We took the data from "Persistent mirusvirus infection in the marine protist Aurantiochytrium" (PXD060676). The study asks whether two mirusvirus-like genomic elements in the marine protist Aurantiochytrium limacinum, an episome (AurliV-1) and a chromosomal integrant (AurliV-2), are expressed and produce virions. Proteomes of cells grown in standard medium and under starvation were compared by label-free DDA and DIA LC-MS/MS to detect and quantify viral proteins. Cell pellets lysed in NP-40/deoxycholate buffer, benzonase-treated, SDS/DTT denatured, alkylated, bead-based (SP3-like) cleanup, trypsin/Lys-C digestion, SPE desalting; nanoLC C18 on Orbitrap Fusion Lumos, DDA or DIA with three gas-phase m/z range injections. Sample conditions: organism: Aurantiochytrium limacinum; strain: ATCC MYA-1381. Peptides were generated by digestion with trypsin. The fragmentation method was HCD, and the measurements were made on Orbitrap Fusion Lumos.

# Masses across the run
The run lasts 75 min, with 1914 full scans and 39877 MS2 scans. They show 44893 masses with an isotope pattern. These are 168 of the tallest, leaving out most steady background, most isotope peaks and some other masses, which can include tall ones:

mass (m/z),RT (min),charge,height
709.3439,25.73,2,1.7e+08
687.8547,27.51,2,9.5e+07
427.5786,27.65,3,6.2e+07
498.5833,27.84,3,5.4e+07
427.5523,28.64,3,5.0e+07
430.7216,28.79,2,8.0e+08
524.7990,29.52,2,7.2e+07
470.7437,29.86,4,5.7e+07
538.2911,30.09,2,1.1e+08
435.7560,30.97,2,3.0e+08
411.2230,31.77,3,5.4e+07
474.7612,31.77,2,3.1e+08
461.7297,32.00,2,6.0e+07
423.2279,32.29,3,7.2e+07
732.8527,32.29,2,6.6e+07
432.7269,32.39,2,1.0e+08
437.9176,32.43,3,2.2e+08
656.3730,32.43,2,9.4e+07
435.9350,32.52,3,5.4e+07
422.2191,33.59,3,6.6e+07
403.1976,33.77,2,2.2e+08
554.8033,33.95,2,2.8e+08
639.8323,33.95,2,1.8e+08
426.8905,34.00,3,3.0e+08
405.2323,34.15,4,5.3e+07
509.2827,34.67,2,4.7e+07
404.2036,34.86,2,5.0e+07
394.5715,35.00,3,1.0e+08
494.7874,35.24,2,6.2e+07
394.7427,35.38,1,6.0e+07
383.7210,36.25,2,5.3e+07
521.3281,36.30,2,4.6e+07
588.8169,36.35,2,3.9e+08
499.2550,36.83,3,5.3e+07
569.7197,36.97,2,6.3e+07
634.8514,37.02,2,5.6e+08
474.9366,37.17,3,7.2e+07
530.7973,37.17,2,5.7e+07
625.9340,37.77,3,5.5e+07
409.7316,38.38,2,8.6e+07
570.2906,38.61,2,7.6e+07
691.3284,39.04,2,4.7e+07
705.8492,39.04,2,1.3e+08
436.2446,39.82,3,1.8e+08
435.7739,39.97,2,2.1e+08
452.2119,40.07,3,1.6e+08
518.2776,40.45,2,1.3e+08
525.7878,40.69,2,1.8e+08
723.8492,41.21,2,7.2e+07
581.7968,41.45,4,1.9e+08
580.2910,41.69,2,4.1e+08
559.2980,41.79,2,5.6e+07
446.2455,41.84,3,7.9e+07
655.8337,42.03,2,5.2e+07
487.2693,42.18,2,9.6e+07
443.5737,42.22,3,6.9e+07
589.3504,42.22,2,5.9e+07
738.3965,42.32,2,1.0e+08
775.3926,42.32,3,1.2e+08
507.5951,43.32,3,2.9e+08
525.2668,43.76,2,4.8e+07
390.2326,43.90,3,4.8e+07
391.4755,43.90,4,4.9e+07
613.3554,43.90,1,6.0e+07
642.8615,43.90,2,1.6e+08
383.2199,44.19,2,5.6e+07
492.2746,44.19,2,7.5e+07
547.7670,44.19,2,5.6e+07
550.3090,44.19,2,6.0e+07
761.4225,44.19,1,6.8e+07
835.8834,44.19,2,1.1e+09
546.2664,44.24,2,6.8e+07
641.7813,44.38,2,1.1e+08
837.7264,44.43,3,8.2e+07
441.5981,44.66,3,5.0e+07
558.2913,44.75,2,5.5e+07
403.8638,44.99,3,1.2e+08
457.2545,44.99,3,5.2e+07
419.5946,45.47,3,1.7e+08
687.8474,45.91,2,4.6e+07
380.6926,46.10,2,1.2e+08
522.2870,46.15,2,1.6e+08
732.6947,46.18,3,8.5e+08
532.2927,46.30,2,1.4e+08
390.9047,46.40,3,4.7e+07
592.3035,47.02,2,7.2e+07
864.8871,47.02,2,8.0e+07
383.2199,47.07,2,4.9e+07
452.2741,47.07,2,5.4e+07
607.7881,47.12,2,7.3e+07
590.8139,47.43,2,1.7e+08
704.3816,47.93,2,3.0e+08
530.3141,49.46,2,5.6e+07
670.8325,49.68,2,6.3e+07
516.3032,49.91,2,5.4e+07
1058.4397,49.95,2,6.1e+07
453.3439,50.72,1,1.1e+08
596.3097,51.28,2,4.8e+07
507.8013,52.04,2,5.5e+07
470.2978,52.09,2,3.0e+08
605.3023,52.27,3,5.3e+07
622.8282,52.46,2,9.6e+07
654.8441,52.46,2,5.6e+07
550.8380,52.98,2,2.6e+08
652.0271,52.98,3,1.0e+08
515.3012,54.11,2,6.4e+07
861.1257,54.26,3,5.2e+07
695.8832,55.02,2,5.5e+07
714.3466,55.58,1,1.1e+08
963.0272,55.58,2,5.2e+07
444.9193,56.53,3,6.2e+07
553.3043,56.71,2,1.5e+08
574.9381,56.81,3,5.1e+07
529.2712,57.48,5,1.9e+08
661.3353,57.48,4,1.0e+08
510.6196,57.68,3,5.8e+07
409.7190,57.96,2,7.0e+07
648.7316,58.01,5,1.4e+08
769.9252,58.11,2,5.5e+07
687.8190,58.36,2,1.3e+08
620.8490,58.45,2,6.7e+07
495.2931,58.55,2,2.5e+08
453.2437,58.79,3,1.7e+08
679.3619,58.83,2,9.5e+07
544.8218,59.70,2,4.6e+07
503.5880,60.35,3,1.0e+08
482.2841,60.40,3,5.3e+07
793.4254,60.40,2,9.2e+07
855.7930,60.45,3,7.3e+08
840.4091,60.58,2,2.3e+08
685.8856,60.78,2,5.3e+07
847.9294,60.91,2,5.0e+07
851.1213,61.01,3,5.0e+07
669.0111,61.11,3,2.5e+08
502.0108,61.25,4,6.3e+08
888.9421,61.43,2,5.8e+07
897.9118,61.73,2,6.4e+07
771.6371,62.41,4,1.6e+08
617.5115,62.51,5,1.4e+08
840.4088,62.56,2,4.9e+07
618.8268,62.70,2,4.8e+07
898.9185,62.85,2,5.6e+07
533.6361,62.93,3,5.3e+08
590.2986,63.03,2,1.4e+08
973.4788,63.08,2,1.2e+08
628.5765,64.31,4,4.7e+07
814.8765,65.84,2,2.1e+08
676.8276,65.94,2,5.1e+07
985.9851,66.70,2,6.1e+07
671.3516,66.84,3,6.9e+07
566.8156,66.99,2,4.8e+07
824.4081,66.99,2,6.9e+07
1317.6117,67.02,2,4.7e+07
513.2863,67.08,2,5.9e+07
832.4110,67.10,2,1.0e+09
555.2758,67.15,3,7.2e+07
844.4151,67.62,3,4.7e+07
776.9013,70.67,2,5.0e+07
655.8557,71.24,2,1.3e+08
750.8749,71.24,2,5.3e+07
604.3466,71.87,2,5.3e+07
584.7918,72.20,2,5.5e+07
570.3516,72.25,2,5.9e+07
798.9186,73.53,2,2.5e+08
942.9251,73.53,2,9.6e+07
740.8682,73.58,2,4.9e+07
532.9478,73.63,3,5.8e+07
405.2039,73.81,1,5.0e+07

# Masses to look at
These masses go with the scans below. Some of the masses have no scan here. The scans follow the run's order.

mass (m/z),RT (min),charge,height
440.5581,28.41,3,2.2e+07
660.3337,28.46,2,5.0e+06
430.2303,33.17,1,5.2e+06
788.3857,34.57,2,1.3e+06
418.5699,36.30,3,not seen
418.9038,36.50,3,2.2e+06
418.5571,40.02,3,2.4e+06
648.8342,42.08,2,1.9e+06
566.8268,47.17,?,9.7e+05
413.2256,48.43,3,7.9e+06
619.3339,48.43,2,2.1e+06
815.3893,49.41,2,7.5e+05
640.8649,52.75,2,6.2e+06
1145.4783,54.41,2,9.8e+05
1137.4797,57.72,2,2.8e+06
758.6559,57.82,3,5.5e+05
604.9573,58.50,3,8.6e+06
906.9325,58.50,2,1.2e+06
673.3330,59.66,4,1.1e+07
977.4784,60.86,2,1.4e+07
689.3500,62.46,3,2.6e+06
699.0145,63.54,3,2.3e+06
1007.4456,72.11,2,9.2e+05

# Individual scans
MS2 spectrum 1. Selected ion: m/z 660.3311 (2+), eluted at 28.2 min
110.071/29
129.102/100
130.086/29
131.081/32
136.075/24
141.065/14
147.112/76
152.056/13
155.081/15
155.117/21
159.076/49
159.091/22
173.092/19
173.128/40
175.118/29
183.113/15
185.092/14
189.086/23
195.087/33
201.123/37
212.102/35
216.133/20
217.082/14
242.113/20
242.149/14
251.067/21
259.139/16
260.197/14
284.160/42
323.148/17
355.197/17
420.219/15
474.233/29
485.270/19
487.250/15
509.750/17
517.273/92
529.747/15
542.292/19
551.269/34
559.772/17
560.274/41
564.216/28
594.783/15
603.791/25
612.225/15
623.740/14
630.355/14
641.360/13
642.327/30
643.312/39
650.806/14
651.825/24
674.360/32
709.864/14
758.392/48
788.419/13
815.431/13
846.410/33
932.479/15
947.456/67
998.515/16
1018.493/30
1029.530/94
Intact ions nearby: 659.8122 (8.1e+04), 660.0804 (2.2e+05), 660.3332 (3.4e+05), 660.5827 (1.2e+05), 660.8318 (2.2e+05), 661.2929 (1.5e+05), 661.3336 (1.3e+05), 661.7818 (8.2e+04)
ID: LSTATGDHNYIK (almost certain)
Peaks accounted for:
  129.102 y1-H2O
  147.112 y1
  947.456 y8
  284.160 b3-H2O
  560.274 y10^2
  173.128 a2
  201.123 b2
  551.269 y10-H2O^2
  846.410 y7
  674.360 y5
  1018.493 y9
  110.071 H immonium
  130.086 y1-NH3
  474.233 y8^2
  603.791 y11^2
  136.075 Y immonium
  651.825 precursor-NH3^2
  355.197 b4-H2O
  509.750 y9^2
  183.113 b2-H2O
  594.783 y11-H2O^2
  260.197 y2

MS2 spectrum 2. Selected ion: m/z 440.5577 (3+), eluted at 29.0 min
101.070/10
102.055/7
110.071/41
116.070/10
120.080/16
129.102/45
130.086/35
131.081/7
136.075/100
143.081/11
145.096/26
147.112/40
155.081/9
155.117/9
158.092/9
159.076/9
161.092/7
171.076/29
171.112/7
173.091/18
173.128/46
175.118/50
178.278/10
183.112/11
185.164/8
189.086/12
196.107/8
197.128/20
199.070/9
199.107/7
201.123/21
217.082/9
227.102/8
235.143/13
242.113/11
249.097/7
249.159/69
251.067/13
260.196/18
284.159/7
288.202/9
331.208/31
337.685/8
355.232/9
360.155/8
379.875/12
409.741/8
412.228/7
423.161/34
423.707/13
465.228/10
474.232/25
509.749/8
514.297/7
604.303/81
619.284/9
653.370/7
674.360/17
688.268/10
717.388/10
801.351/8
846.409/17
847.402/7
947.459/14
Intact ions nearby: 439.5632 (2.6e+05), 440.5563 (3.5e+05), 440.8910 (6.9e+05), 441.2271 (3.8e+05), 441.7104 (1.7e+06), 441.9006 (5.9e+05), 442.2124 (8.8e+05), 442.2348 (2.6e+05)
Same neutral mass as scan 1, at another charge. Recurring here: scan 1's b2, y1, y2, y5, y7, y8, y8^2 and y9^2.
ID: LSTATGDHNYIK (almost certain)
Peaks accounted for:
  136.075 Y immonium
  173.128 a2
  129.102 y1-H2O
  110.071 H immonium
  147.112 y1
  130.086 y1-NH3
  474.232 y8^2
  201.123 b2
  260.196 y2
  846.409 y7
  674.360 y5
  947.459 y8
  423.707 y7^2
  183.112 b2-H2O
  465.228 y8-H2O^2
  509.749 y9^2
  337.685 y5^2
  284.159 b3-H2O

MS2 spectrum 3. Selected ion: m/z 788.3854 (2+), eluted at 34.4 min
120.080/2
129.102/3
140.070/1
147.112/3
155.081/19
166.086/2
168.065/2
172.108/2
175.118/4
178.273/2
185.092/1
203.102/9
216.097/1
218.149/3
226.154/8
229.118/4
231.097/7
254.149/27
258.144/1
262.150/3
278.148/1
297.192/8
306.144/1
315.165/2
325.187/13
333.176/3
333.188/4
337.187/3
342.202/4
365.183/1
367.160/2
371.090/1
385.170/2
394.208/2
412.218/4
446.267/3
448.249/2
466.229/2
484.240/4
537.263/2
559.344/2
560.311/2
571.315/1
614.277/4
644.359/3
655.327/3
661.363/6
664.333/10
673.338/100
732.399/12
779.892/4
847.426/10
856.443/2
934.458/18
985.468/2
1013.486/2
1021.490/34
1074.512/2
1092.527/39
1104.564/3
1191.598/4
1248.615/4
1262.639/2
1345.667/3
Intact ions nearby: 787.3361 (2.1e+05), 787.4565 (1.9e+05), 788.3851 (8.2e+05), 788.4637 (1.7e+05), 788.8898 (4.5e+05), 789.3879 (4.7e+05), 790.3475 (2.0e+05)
ID: TEPGVASSDATNIASR (almost certain)
Peaks accounted for:
  673.338 y14^2
  1092.527 y11
  1021.490 y10
  254.149 int. PGV
  155.081 int. PG
  934.458 y9
  325.187 int. PGVA
  732.399 y7
  847.426 y8
  664.333 y14-H2O^2
  203.102 a2
  231.097 b2
  661.363 y6
  412.218 int. PGVAS
  1248.615 y13
  1191.598 y12
  333.188 y3
  484.240 b5
  175.118 y1
  1345.667 y14
  262.150 y2
  446.267 y4
  466.229 b5-H2O
  385.170 b4
  560.311 y5
  315.165 int. GVAS
  1074.512 y11-H2O
  537.263 b6-H2O
  367.160 b4-H2O
  216.097 int. TN
  258.144 int. VAS

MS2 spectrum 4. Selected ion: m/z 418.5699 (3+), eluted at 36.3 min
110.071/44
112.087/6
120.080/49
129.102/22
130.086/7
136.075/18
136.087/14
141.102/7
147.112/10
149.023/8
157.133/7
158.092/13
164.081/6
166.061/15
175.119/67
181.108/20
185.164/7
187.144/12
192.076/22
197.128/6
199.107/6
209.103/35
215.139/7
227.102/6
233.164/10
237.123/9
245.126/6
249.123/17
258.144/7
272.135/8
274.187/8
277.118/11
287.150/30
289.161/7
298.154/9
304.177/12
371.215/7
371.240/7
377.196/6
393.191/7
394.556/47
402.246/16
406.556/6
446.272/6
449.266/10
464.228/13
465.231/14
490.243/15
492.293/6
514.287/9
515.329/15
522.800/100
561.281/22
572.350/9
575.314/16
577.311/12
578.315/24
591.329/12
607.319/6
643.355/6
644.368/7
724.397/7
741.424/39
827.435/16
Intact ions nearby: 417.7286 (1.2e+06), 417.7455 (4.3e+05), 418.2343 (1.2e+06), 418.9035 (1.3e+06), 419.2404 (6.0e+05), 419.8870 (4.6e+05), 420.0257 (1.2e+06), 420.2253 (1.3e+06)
ID: AHFRPELLNR picked at isotope +1 (almost certain)
Peaks accounted for:
  522.800 y8^2
  175.119 y1
  120.080 F immonium
  394.556 y9^3
  110.071 H immonium
  741.424 y6
  209.103 b2
  181.108 a2
  402.246 y3
  515.329 y4
  158.092 y1-NH3
  304.177 int. FR
  591.329 y9^2
  449.266 y7^2
  514.287 y8-NH3^2
  272.135 y2-NH3
  724.397 y6-NH3
  644.368 y5
  289.161 y2
  371.215 y6^2
  112.087 R-NH3 immonium
  199.107 int. PE-CO
  227.102 int. PE

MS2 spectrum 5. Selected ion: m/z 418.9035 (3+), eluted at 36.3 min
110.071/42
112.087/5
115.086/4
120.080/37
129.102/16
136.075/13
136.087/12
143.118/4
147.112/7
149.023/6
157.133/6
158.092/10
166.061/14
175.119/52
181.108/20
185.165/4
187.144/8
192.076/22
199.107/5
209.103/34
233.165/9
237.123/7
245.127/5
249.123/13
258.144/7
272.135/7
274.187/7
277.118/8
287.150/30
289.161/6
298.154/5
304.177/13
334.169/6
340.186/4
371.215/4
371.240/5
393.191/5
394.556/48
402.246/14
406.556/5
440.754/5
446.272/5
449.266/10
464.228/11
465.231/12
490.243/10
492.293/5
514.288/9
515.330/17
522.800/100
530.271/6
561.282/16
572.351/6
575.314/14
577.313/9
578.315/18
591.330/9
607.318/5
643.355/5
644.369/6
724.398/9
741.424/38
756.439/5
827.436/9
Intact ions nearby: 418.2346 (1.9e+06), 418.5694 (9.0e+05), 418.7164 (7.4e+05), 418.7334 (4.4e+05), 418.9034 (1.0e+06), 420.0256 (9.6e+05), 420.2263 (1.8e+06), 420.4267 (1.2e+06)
ID: AHFRPELLNR picked at isotope +2 (almost certain)
Peaks accounted for:
  522.800 y8^2
  175.119 y1
  394.556 y9^3
  110.071 H immonium
  741.424 y6
  120.080 F immonium
  209.103 b2
  181.108 a2
  515.330 y4
  402.246 y3
  304.177 int. FR
  158.092 y1-NH3
  449.266 y7^2
  514.288 y8-NH3^2
  591.330 y9^2
  724.398 y6-NH3
  272.135 y2-NH3
  289.161 y2
  530.271 int. FRPE
  644.369 y5
  112.087 R-NH3 immonium
  440.754 y7-NH3^2
  371.215 y6^2
  340.186 int. PEL

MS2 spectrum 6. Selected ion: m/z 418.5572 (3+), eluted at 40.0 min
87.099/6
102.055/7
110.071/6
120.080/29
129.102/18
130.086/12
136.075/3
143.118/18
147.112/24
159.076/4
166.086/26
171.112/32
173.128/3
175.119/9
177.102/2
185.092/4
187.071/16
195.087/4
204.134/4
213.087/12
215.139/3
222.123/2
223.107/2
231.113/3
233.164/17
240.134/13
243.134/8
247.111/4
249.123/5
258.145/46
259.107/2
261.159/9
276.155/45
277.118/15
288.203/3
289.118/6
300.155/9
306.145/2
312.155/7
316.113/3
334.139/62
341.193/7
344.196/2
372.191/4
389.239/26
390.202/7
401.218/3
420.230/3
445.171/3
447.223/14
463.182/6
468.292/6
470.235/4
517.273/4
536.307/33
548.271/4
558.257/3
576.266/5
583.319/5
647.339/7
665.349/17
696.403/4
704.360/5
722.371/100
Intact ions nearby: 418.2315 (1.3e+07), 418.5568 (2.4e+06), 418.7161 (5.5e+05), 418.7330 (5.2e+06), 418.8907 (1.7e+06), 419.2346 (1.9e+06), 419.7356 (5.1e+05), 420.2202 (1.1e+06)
ID: VM[Oxidation]PDVLLEHGK (highly likely)
Peaks accounted for:
  147.112 y1
  129.102 y1-H2O
  130.086 y1-NH3
  102.055 E immonium
  341.193 y3
  110.071 H immonium
  583.319 y5
  247.111 b2
  696.403 y6
  204.134 y2
  470.235 y4
  558.257 b5

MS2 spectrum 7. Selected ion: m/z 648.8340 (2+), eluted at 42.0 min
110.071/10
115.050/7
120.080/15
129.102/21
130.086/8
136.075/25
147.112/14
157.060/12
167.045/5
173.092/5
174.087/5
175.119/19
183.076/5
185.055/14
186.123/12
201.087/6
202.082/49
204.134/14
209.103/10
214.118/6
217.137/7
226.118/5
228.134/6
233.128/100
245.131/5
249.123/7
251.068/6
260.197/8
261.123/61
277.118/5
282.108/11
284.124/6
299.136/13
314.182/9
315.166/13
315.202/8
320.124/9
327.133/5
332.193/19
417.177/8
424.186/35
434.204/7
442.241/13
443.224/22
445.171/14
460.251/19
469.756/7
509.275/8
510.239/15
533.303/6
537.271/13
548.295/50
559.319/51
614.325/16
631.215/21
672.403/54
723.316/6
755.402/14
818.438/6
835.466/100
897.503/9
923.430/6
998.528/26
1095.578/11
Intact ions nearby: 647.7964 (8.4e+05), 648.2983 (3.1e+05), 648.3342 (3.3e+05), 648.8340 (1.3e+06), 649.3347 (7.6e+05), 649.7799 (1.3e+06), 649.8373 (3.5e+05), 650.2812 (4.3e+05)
ID: SNPYYIVQQGK (almost certain)
Peaks accounted for:
  233.128 int. PY-CO
  835.466 y7
  261.123 int. PY
  672.403 y6
  559.319 y5
  548.295 y9^2
  202.082 b2
  424.186 int. PYY
  998.528 y8
  136.075 Y immonium
  443.224 y4-NH3
  129.102 y1-H2O
  460.251 y4
  332.193 y3
  185.055 b2-NH3
  445.171 b4-NH3
  204.134 y2
  147.112 y1
  442.241 y4-H2O
  315.166 y3-NH3
  299.136 b3
  537.271 int. PYYI
  186.123 y2-H2O
  1095.578 y9
  282.108 b3-NH3
  314.182 y3-H2O
  130.086 y1-NH3
  228.134 int. VQ
  818.438 y7-NH3
  174.087 a2
  327.133 int. YY

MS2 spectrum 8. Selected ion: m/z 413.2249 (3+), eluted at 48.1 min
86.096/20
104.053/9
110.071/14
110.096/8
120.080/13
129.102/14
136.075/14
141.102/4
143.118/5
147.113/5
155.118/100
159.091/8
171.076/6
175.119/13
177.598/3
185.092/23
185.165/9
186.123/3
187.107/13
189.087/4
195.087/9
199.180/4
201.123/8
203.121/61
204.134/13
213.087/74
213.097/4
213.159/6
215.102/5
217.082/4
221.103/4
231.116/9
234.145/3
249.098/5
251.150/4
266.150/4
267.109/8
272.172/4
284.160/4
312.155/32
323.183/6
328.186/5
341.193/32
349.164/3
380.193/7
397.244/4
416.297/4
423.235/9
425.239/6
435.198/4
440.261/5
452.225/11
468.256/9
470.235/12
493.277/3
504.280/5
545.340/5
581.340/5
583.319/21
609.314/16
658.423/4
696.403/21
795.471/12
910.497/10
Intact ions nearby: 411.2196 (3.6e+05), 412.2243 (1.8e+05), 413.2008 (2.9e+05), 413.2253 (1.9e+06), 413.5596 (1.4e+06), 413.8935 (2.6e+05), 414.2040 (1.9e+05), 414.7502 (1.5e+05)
Against scan 6, this peptide measures about 16.00 Da lighter. The peaks in common include that scan's y1, y2, y3, y4, y5 and y6. Moved by the same mass: that scan's b2 to 231.116.
ID: VMPDVLLEHGK (almost certain)
Peaks accounted for:
  203.121 a2
  312.155 int. PDV
  341.193 y3
  696.403 y6
  583.319 y5
  86.096 L/I immonium
  129.102 y1-H2O
  110.071 H immonium
  204.134 y2
  187.107 y2-NH3
  795.471 y7
  470.235 y4
  452.225 y4-H2O
  910.497 y8
  104.053 M immonium
  231.116 b2
  380.193 int. LEH
  323.183 y3-H2O
  425.239 int. PDVL
  328.186 int. DVL
  504.280 y9^2
  147.113 y1
  186.123 y2-H2O
  493.277 int. LLEH

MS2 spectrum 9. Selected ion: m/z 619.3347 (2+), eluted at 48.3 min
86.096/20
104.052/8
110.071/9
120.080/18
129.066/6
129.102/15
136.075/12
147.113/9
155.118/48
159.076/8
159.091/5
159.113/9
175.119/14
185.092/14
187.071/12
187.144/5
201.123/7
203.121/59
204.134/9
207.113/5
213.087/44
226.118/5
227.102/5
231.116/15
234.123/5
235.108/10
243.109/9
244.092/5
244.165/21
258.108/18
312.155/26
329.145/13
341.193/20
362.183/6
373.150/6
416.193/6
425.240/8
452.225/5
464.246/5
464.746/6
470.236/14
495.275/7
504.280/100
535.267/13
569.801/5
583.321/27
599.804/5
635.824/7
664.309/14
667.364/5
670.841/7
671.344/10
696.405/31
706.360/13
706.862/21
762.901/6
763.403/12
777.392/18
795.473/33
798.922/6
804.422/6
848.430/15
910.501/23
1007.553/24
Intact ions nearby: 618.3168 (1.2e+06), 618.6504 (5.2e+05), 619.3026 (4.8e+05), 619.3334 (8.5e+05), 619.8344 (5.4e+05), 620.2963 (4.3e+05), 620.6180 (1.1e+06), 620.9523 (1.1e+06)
Same neutral mass as scan 8, in a different charge state and at about the same time. Recurring here: scan 8's y2, y3, y4, y5, y6, y7, y8 and y9^2.
ID: VMPDVLLEHGK (almost certain)
Peaks accounted for:
  504.280 y9^2
  203.121 a2
  213.087 int. PD
  795.473 y7
  696.405 y6
  583.321 y5
  312.155 int. PDV
  1007.553 y9
  910.501 y8
  86.096 L/I immonium
  341.193 y3
  231.116 b2
  129.102 y1-H2O
  185.092 int. PD-CO
  470.236 y4
  147.113 y1
  204.134 y2
  110.071 H immonium
  104.052 M immonium
  425.240 int. PDVL
  495.275 y9-H2O^2
  452.225 y4-H2O
  569.801 y10^2
  667.364 int. PDVLLE

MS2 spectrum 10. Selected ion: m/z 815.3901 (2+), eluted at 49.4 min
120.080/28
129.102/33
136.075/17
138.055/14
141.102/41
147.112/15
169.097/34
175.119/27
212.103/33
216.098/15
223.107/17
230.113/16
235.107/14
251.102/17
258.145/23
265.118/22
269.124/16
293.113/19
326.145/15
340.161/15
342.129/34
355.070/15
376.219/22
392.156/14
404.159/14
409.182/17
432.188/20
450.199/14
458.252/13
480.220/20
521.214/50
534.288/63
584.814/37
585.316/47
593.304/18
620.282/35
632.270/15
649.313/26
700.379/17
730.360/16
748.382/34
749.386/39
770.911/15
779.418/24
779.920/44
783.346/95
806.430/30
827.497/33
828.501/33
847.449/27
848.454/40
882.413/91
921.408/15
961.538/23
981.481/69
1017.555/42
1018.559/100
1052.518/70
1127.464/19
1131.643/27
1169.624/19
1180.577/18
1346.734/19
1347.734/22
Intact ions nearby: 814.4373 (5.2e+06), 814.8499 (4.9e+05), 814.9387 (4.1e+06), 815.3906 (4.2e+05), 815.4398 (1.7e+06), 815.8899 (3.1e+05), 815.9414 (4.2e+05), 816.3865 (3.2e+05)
ID: FSNTQAVVYVGCGER (almost certain)
Peaks accounted for:
  783.346 y7
  882.413 y8
  1052.518 y10
  981.481 y9
  521.214 y5
  620.282 y6
  120.080 F immonium
  175.119 y1
  432.188 b4-H2O
  1180.577 y11
  136.075 Y immonium
  632.270 b6-NH3
  235.107 b2
  450.199 b4

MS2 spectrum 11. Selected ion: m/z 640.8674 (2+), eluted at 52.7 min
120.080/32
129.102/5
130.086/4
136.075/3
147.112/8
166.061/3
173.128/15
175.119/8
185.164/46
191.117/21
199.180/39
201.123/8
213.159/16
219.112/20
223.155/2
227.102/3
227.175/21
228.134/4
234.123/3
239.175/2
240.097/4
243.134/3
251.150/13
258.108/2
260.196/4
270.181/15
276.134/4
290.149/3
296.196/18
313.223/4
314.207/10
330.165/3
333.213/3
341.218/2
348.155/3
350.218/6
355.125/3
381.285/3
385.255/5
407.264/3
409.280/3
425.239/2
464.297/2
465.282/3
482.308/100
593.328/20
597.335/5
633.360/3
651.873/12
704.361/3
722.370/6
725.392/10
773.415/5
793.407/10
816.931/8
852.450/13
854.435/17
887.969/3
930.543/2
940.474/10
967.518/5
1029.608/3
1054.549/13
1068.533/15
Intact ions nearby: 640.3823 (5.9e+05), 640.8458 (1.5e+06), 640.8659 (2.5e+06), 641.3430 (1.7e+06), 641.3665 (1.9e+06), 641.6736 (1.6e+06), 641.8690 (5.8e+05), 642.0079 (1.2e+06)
ID: LLSIEQN[Deamidated]PPIR (almost certain)
Peaks accounted for:
  482.308 y4
  199.180 a2
  227.175 b2
  296.196 b3-H2O
  854.435 y7
  1054.549 y9
  314.207 b3
  725.392 y6
  175.119 y1
  967.518 y8
  385.255 y3
  597.335 y5
  465.282 y4-NH3
  330.165 int. SIE
  409.280 b4-H2O
  464.297 y4-H2O

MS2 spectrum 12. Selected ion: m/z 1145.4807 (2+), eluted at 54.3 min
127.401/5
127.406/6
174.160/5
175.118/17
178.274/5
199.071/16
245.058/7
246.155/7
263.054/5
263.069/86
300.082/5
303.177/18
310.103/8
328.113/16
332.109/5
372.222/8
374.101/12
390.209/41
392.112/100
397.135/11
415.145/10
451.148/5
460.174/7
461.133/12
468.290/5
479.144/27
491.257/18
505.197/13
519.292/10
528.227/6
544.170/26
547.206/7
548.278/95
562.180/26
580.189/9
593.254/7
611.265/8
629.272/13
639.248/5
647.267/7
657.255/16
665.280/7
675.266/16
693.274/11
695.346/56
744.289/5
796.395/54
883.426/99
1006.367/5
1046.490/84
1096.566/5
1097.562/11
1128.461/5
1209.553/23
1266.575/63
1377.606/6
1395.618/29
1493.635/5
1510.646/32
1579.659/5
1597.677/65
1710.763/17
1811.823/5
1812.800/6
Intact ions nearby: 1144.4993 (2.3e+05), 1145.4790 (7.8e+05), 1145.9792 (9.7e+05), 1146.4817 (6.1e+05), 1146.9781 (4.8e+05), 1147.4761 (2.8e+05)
ID: M[Oxidation]DESTLSDEGYYSTFGTSGAR (almost certain)
Peaks accounted for:
  392.112 b3
  883.426 y9
  548.278 y6
  263.069 b2
  1046.490 y10
  1597.677 y15
  1266.575 y12
  695.346 y7
  796.395 y8
  390.209 y4
  1510.646 y14
  1395.618 y13
  479.144 b4
  562.180 b5-H2O
  1209.553 y11
  303.177 y3
  491.257 y5
  1710.763 y16
  175.118 y1
  199.071 b2-CH4SO
  328.113 b3-CH4SO
  675.266 b6-H2O
  374.101 b3-H2O
  461.133 b4-H2O
  693.274 b6
  415.145 b4-CH4SO
  580.189 b5
  665.280 a6
  245.058 b2-H2O
  246.155 y2
  1377.606 y13-H2O
  1006.367 b9-H2O
  1579.659 y15-H2O
  332.109 int. DES
  1811.823 y17
  451.148 a4

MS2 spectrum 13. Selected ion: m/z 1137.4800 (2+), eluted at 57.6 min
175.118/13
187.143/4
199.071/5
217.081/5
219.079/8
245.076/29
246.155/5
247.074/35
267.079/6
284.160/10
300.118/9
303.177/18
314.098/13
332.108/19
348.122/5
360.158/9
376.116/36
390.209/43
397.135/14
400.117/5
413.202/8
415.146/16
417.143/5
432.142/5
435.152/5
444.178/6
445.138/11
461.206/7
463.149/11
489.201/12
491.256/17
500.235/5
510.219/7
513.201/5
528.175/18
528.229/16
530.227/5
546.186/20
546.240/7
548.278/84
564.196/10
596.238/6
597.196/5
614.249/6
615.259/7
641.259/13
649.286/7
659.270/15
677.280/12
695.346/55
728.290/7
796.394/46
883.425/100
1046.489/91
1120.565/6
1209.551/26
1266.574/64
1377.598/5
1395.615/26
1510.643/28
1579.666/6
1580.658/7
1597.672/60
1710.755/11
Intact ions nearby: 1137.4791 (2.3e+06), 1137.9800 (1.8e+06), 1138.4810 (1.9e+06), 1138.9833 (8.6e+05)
Against scan 12, this peptide measures about 16.00 Da lighter. Shared peaks include scan 12's y9, y10, y11, y12, y13, y14, y15 and y16. Moved by the same mass: scan 12's b2 to 247.074, b3 to 376.116, b4 to 463.149, b5 to 564.196, b6 to 677.280.
ID: MDESTLSDEGYYSTFGTSGAR (almost certain)
Peaks accounted for:
  883.425 y9
  1046.489 y10
  548.278 y6
  1266.574 y12
  1597.672 y15
  695.346 y7
  796.394 y8
  390.209 y4
  376.116 b3
  247.074 b2
  245.076 int. DE
  1510.643 y14
  1395.615 y13
  1209.551 y11
  546.186 b5-H2O
  332.108 int. DES
  303.177 y3
  491.256 y5
  659.270 b6-H2O
  314.098 int. DES-H2O
  175.118 y1
  677.280 b6
  463.149 b4
  1710.755 y16
  445.138 b4-H2O
  564.196 b5
  219.079 a2
  649.286 a6
  1580.658 y15-NH3
  1579.666 y15-H2O
  513.201 int. EGYY
  348.122 a3
  199.071 int. ES-H2O
  246.155 y2
  217.081 int. ES
  1377.598 y13-H2O
  435.152 a4

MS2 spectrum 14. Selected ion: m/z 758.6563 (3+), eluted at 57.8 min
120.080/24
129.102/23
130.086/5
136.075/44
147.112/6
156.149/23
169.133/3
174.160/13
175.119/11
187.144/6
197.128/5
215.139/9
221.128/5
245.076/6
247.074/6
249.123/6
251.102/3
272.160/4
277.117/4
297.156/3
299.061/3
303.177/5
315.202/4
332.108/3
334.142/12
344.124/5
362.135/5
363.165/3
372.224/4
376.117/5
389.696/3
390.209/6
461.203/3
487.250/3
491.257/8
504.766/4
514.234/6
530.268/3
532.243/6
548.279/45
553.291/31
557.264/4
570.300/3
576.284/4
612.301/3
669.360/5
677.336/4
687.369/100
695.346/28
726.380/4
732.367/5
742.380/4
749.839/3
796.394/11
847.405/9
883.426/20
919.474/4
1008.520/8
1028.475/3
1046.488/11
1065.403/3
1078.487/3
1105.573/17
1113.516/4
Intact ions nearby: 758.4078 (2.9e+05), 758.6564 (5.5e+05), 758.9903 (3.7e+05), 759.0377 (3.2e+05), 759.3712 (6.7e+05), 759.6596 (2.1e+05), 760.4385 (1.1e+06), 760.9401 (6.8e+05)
The same neutral mass as scan 13, at another charge and at about the same time. Recurring here: scan 13's y3, y4, y5, y6, y7, y8, y9 and y10.
ID: MDESTLSDEGYYSTFGTSGAR (almost certain)
Peaks accounted for:
  548.279 y6
  136.075 Y immonium
  695.346 y7
  120.080 F immonium
  883.426 y9
  175.119 y1
  796.394 y8
  1046.488 y10
  491.257 y5
  390.209 y4
  247.074 b2
  303.177 y3
  376.117 b3
  677.336 y7-H2O
  1028.475 y10-H2O
  530.268 y6-H2O
  332.108 int. DES
  389.696 y8-H2O^2
  1065.403 b10

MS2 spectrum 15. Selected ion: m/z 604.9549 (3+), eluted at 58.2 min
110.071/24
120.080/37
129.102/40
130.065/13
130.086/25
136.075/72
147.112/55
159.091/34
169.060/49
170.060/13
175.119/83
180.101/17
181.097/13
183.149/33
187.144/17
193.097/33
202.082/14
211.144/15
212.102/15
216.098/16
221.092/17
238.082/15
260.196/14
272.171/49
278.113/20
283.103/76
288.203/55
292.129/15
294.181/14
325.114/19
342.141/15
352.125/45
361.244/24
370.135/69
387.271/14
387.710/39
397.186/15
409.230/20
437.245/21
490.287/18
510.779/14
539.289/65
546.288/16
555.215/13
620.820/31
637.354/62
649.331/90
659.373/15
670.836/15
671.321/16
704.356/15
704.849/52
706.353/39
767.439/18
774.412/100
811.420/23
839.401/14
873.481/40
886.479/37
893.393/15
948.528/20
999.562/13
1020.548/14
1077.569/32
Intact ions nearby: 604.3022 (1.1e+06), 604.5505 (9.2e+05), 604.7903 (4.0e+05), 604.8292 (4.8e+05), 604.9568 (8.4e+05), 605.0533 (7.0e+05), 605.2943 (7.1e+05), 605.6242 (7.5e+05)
ID: EGNSQGYGFVHFETLK (almost certain)
Peaks accounted for:
  774.412 y6
  649.331 y11^2
  283.103 b3-H2O
  136.075 Y immonium
  370.135 b4-H2O
  539.289 y9^2
  637.354 y5
  147.112 y1
  704.849 y12-NH3^2
  169.060 b2-H2O
  873.481 y7
  129.102 y1-H2O
  387.710 y6^2
  120.080 F immonium
  193.097 int. GY-CO
  1077.569 y9
  620.820 y10^2
  130.086 y1-NH3
  110.071 H immonium
  361.244 y3
  437.245 y7^2
  278.113 int. GYG
  490.287 y4
  221.092 int. GY
  216.098 int. SQ
  704.356 y12-H2O^2
  202.082 int. NS
  510.779 y8^2
  1020.548 y8
  260.196 y2
  555.215 b6-H2O

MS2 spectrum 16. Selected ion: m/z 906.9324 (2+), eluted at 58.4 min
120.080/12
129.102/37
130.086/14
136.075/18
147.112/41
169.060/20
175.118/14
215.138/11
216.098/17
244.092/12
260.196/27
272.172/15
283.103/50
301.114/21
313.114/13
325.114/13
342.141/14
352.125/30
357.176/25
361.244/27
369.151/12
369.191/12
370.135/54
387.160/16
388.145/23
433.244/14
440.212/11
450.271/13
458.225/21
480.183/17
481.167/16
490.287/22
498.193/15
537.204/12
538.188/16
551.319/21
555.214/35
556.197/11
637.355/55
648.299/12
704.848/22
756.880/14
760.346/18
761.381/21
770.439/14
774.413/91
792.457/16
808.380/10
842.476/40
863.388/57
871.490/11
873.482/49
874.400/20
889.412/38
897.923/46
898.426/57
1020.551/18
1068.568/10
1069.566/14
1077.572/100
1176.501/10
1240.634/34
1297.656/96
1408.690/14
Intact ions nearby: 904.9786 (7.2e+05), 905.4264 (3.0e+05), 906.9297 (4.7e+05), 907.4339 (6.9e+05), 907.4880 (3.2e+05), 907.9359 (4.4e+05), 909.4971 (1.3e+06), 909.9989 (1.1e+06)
Same neutral mass as scan 15, in a different charge state and at about the same time. Recurring here: scan 15's y2, y3, y4, y5, y6, y7, y8 and y9.
ID: EGNSQGYGFVHFETLK (almost certain)
Peaks accounted for:
  1077.572 y9
  1297.656 y11
  774.413 y6
  898.426 precursor-H2O^2 isotope
  637.355 y5
  370.135 b4-H2O
  283.103 b3-H2O
  873.482 y7
  897.923 precursor-H2O^2
  147.112 y1
  129.102 y1-H2O
  555.214 b6-H2O
  1240.634 y10
  260.196 y2
  361.244 y3
  388.145 b4
  704.848 y12-NH3^2
  490.287 y4
  301.114 b3
  169.060 b2-H2O
  1020.551 y8
  136.075 Y immonium
  216.098 int. SQ
  387.160 int. GNSQ
  498.193 b5-H2O
  1408.690 y12-NH3
  756.880 y13^2
  130.086 y1-NH3
  120.080 F immonium
  556.197 b6-NH3
  215.138 int. TL
  1176.501 b11

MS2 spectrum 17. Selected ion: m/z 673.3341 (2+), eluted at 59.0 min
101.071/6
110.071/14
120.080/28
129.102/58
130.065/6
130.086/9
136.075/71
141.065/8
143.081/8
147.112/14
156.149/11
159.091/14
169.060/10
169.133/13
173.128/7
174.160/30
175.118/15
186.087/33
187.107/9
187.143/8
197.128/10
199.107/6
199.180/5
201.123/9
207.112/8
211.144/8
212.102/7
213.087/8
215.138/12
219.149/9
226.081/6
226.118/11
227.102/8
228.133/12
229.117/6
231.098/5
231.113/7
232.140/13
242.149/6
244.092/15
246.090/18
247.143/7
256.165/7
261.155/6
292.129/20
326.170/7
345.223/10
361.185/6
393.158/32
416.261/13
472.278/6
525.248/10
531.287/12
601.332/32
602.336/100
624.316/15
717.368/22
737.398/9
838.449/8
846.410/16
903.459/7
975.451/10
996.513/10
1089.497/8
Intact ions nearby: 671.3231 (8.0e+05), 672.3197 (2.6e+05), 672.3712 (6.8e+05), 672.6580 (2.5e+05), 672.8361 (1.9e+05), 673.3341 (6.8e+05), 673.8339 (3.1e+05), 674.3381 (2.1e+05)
ID: ANYGTTLVCGFAK picked at isotope +1 (almost certain)
Peaks accounted for:
  136.075 Y immonium
  129.102 y1-H2O
  186.087 b2
  120.080 F immonium
  624.316 y6
  147.112 y1
  525.248 y5
  169.060 b2-NH3
  996.513 y10
  737.398 y7
  201.123 y2-NH3
  130.086 y1-NH3
  838.449 y8

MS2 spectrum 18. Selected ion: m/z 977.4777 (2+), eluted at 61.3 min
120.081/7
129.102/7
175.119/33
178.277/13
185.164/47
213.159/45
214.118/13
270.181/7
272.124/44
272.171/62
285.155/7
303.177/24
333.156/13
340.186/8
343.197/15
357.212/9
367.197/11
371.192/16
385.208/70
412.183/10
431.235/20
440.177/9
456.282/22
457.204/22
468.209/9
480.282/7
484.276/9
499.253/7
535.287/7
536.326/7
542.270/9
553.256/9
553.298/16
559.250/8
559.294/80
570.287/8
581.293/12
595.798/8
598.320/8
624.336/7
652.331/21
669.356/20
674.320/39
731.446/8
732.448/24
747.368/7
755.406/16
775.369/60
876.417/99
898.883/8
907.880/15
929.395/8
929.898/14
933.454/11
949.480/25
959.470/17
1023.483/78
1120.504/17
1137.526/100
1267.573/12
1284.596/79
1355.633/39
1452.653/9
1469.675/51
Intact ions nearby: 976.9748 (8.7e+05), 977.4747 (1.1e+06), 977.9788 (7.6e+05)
ID: LVGDVNAFNFTTDQQQR picked at isotope +1 (almost certain)
Peaks accounted for:
  1137.526 y9
  876.417 y7
  559.294 y4
  1284.596 y10
  1023.483 y8
  385.208 b4
  775.369 y6
  1469.675 y12
  185.164 a2
  213.159 b2
  272.124 int. VGD
  674.320 y5
  1355.633 y11
  175.119 y1
  303.177 y2
  456.282 a5
  652.331 b7-NH3
  669.356 b7
  431.235 y3
  1120.504 y9-NH3
  371.192 int. VGDV
  214.118 int. VN
  333.156 int. NAF
  581.293 b6-NH3
  1267.573 y10-NH3
  367.197 b4-H2O
  1452.653 y12-NH3
  542.270 y4-NH3
  357.212 a4
  484.276 b5
  598.320 b6
  120.081 F immonium
  270.181 b3
  285.155 int. VNA

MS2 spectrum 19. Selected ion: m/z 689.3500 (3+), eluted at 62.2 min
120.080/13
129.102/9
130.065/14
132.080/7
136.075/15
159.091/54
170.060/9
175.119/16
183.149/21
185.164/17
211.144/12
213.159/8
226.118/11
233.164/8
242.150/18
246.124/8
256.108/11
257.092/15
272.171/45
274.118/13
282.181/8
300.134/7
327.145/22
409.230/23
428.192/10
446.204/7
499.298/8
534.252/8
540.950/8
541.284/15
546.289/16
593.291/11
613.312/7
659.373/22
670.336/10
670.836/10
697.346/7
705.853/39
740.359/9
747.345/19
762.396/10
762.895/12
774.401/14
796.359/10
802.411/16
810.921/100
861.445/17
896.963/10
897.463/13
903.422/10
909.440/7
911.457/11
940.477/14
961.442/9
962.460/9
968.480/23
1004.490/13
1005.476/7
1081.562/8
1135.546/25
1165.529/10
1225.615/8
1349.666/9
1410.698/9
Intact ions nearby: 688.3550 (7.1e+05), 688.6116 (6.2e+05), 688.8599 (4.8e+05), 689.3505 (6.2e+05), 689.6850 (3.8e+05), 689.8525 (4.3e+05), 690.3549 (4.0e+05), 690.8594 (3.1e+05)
ID: WSATPIANGSLGHDIHHPR (almost certain)
Peaks accounted for:
  810.921 y15^2
  159.091 W immonium
  272.171 y2
  705.853 y13^2
  968.480 y8
  409.230 y3
  327.145 b3-H2O
  659.373 y5
  183.149 int. PI-CO
  861.445 y16^2
  546.289 y4
  175.119 y1
  802.411 y15-NH3^2
  541.284 y9^2
  774.401 y6
  940.477 y18^2
  897.463 y17^2 isotope
  274.118 b2
  211.144 int. PI
  762.895 y14^2 isotope
  256.108 b2-H2O
  911.457 y7
  896.963 y17^2
  428.192 b4-H2O
  670.836 y12^2 isotope
  762.396 y14^2
  670.336 y12^2
  1410.698 y13
  1081.562 y9
  282.181 int. PIA
  246.124 a2
  1225.615 y11
  446.204 b4
  613.312 y11^2
  697.346 y13-NH3^2

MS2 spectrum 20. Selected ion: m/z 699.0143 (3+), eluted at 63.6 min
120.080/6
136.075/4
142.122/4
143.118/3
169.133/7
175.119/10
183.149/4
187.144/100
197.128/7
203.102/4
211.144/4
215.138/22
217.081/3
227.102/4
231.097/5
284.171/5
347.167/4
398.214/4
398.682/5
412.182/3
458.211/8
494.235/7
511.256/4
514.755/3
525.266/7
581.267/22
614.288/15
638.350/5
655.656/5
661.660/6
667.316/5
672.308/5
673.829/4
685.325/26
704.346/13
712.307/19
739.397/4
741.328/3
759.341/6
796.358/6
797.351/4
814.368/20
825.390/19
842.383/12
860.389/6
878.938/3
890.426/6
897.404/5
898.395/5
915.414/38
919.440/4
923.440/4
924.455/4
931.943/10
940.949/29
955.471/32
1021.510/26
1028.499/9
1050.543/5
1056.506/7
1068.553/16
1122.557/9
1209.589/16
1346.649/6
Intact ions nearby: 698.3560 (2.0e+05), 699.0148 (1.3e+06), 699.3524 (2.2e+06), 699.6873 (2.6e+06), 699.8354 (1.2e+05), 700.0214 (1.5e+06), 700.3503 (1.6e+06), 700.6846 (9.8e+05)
ID: unidentified

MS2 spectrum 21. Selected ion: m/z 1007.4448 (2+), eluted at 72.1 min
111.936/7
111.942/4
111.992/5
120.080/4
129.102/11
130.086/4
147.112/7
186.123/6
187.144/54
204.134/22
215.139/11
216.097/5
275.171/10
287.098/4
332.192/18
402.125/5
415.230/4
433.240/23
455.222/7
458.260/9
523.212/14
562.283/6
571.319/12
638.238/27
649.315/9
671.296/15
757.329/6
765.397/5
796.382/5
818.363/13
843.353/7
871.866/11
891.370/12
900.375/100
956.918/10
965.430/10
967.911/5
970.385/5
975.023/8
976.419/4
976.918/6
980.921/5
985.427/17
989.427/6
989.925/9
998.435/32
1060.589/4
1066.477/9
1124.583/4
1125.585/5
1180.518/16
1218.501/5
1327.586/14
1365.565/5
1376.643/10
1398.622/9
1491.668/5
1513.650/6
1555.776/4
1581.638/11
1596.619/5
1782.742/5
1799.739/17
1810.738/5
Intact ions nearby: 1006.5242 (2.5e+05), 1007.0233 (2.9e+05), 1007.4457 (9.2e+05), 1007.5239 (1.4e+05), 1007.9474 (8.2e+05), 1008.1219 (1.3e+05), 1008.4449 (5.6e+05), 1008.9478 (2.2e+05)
ID: unknown

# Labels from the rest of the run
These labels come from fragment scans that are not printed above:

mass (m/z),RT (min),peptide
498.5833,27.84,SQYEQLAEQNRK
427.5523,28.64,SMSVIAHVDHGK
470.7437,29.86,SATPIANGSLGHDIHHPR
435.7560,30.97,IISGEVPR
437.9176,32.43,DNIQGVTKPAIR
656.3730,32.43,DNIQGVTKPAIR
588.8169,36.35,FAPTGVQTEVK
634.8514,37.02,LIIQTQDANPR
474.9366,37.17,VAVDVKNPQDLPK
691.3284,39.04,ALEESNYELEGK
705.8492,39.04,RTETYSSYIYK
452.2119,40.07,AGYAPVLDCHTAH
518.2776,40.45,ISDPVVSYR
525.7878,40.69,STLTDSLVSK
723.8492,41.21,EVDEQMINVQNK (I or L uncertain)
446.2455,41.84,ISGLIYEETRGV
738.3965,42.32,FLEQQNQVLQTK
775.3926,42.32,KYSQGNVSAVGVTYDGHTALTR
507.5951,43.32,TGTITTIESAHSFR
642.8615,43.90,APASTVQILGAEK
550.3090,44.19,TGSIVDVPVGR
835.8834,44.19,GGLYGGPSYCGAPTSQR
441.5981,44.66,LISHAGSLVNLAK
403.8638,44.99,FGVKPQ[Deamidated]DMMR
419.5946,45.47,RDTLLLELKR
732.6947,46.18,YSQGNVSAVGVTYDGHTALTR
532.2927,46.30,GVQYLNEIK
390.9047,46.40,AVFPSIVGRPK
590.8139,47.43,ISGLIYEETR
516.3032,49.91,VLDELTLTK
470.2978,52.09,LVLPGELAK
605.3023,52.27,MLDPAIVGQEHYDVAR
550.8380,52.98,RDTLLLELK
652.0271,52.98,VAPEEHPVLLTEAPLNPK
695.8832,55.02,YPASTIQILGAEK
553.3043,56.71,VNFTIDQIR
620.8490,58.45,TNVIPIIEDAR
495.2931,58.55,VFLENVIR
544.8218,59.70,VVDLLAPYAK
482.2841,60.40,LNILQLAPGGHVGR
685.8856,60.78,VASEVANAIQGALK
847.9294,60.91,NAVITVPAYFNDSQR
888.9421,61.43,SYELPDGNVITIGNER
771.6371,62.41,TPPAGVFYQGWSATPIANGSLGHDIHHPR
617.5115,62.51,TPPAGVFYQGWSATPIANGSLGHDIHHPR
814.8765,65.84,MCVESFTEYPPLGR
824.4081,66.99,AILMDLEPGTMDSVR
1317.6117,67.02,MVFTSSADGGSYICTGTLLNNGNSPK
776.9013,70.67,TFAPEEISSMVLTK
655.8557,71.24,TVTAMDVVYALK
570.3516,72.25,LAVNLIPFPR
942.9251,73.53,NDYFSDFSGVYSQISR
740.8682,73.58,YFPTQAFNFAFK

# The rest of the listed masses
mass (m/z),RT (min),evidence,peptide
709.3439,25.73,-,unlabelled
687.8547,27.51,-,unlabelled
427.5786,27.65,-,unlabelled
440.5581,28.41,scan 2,LSTATGDHNYIK
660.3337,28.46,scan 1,LSTATGDHNYIK
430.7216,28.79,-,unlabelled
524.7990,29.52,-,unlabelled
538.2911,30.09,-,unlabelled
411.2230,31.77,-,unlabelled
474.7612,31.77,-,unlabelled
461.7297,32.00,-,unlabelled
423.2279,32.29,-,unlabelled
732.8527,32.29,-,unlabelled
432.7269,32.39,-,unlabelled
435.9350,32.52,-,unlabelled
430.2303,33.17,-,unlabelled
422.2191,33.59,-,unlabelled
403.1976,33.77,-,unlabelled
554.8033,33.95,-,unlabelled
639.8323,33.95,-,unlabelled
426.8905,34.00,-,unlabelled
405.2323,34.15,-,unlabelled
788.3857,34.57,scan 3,TEPGVASSDATNIASR
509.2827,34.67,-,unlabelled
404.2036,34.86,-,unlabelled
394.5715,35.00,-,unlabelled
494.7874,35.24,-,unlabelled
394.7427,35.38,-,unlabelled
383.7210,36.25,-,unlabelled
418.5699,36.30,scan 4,AHFRPELLNR picked at isotope +1
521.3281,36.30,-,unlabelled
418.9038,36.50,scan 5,AHFRPELLNR picked at isotope +2
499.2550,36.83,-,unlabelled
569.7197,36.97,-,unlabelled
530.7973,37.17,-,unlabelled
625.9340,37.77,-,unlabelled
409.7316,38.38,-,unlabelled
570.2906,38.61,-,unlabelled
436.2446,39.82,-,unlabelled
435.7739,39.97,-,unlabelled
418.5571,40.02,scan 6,VM[Oxidation]PDVLLEHGK
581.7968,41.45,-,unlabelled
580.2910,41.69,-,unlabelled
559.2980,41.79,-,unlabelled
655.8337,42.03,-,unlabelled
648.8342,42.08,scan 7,SNPYYIVQQGK
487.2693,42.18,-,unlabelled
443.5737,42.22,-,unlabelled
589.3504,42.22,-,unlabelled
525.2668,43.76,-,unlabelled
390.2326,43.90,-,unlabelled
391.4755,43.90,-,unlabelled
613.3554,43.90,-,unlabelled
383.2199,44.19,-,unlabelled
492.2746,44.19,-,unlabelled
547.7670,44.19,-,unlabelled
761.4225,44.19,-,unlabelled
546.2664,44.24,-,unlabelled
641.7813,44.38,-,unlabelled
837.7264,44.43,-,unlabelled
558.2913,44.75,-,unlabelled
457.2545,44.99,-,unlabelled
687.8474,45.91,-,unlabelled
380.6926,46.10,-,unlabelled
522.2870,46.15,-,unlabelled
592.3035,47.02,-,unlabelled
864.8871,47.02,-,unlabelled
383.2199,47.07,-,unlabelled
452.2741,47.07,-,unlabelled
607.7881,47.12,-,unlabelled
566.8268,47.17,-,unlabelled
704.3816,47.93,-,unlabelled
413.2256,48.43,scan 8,VMPDVLLEHGK
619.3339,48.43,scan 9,VMPDVLLEHGK
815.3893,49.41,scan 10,FSNTQAVVYVGCGER
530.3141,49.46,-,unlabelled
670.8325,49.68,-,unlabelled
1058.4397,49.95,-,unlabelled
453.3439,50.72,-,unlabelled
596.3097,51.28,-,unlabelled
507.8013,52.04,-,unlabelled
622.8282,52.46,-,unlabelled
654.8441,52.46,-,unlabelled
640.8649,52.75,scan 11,LLSIEQN[Deamidated]PPIR
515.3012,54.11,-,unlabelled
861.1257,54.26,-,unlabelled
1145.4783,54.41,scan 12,M[Oxidation]DESTLSDEGYYSTFGTSGAR
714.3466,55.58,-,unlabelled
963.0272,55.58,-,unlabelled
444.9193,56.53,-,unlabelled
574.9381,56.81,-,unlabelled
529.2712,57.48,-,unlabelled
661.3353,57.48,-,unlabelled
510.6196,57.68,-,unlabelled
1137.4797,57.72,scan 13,MDESTLSDEGYYSTFGTSGAR
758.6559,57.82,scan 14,MDESTLSDEGYYSTFGTSGAR
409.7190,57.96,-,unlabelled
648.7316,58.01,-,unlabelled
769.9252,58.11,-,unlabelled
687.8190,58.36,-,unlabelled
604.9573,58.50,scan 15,EGNSQGYGFVHFETLK
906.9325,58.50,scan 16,EGNSQGYGFVHFETLK
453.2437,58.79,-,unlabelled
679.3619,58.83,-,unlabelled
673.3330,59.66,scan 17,ANYGTTLVCGFAK picked at isotope +1
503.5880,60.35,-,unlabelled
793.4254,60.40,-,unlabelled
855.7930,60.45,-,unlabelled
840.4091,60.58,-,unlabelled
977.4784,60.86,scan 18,LVGDVNAFNFTTDQQQR picked at isotope +1
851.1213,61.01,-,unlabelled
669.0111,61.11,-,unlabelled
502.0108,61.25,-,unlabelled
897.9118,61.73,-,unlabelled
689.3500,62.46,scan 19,WSATPIANGSLGHDIHHPR
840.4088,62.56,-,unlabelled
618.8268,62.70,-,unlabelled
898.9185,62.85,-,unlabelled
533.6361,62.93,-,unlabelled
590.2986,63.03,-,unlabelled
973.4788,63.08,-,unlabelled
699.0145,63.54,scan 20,unlabelled
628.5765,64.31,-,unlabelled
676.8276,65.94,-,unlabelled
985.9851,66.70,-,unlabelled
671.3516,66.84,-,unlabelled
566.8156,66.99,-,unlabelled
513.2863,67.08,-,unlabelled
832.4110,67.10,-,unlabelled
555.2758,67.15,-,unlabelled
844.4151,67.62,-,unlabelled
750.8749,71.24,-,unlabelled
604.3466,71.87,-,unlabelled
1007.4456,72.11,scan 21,unlabelled
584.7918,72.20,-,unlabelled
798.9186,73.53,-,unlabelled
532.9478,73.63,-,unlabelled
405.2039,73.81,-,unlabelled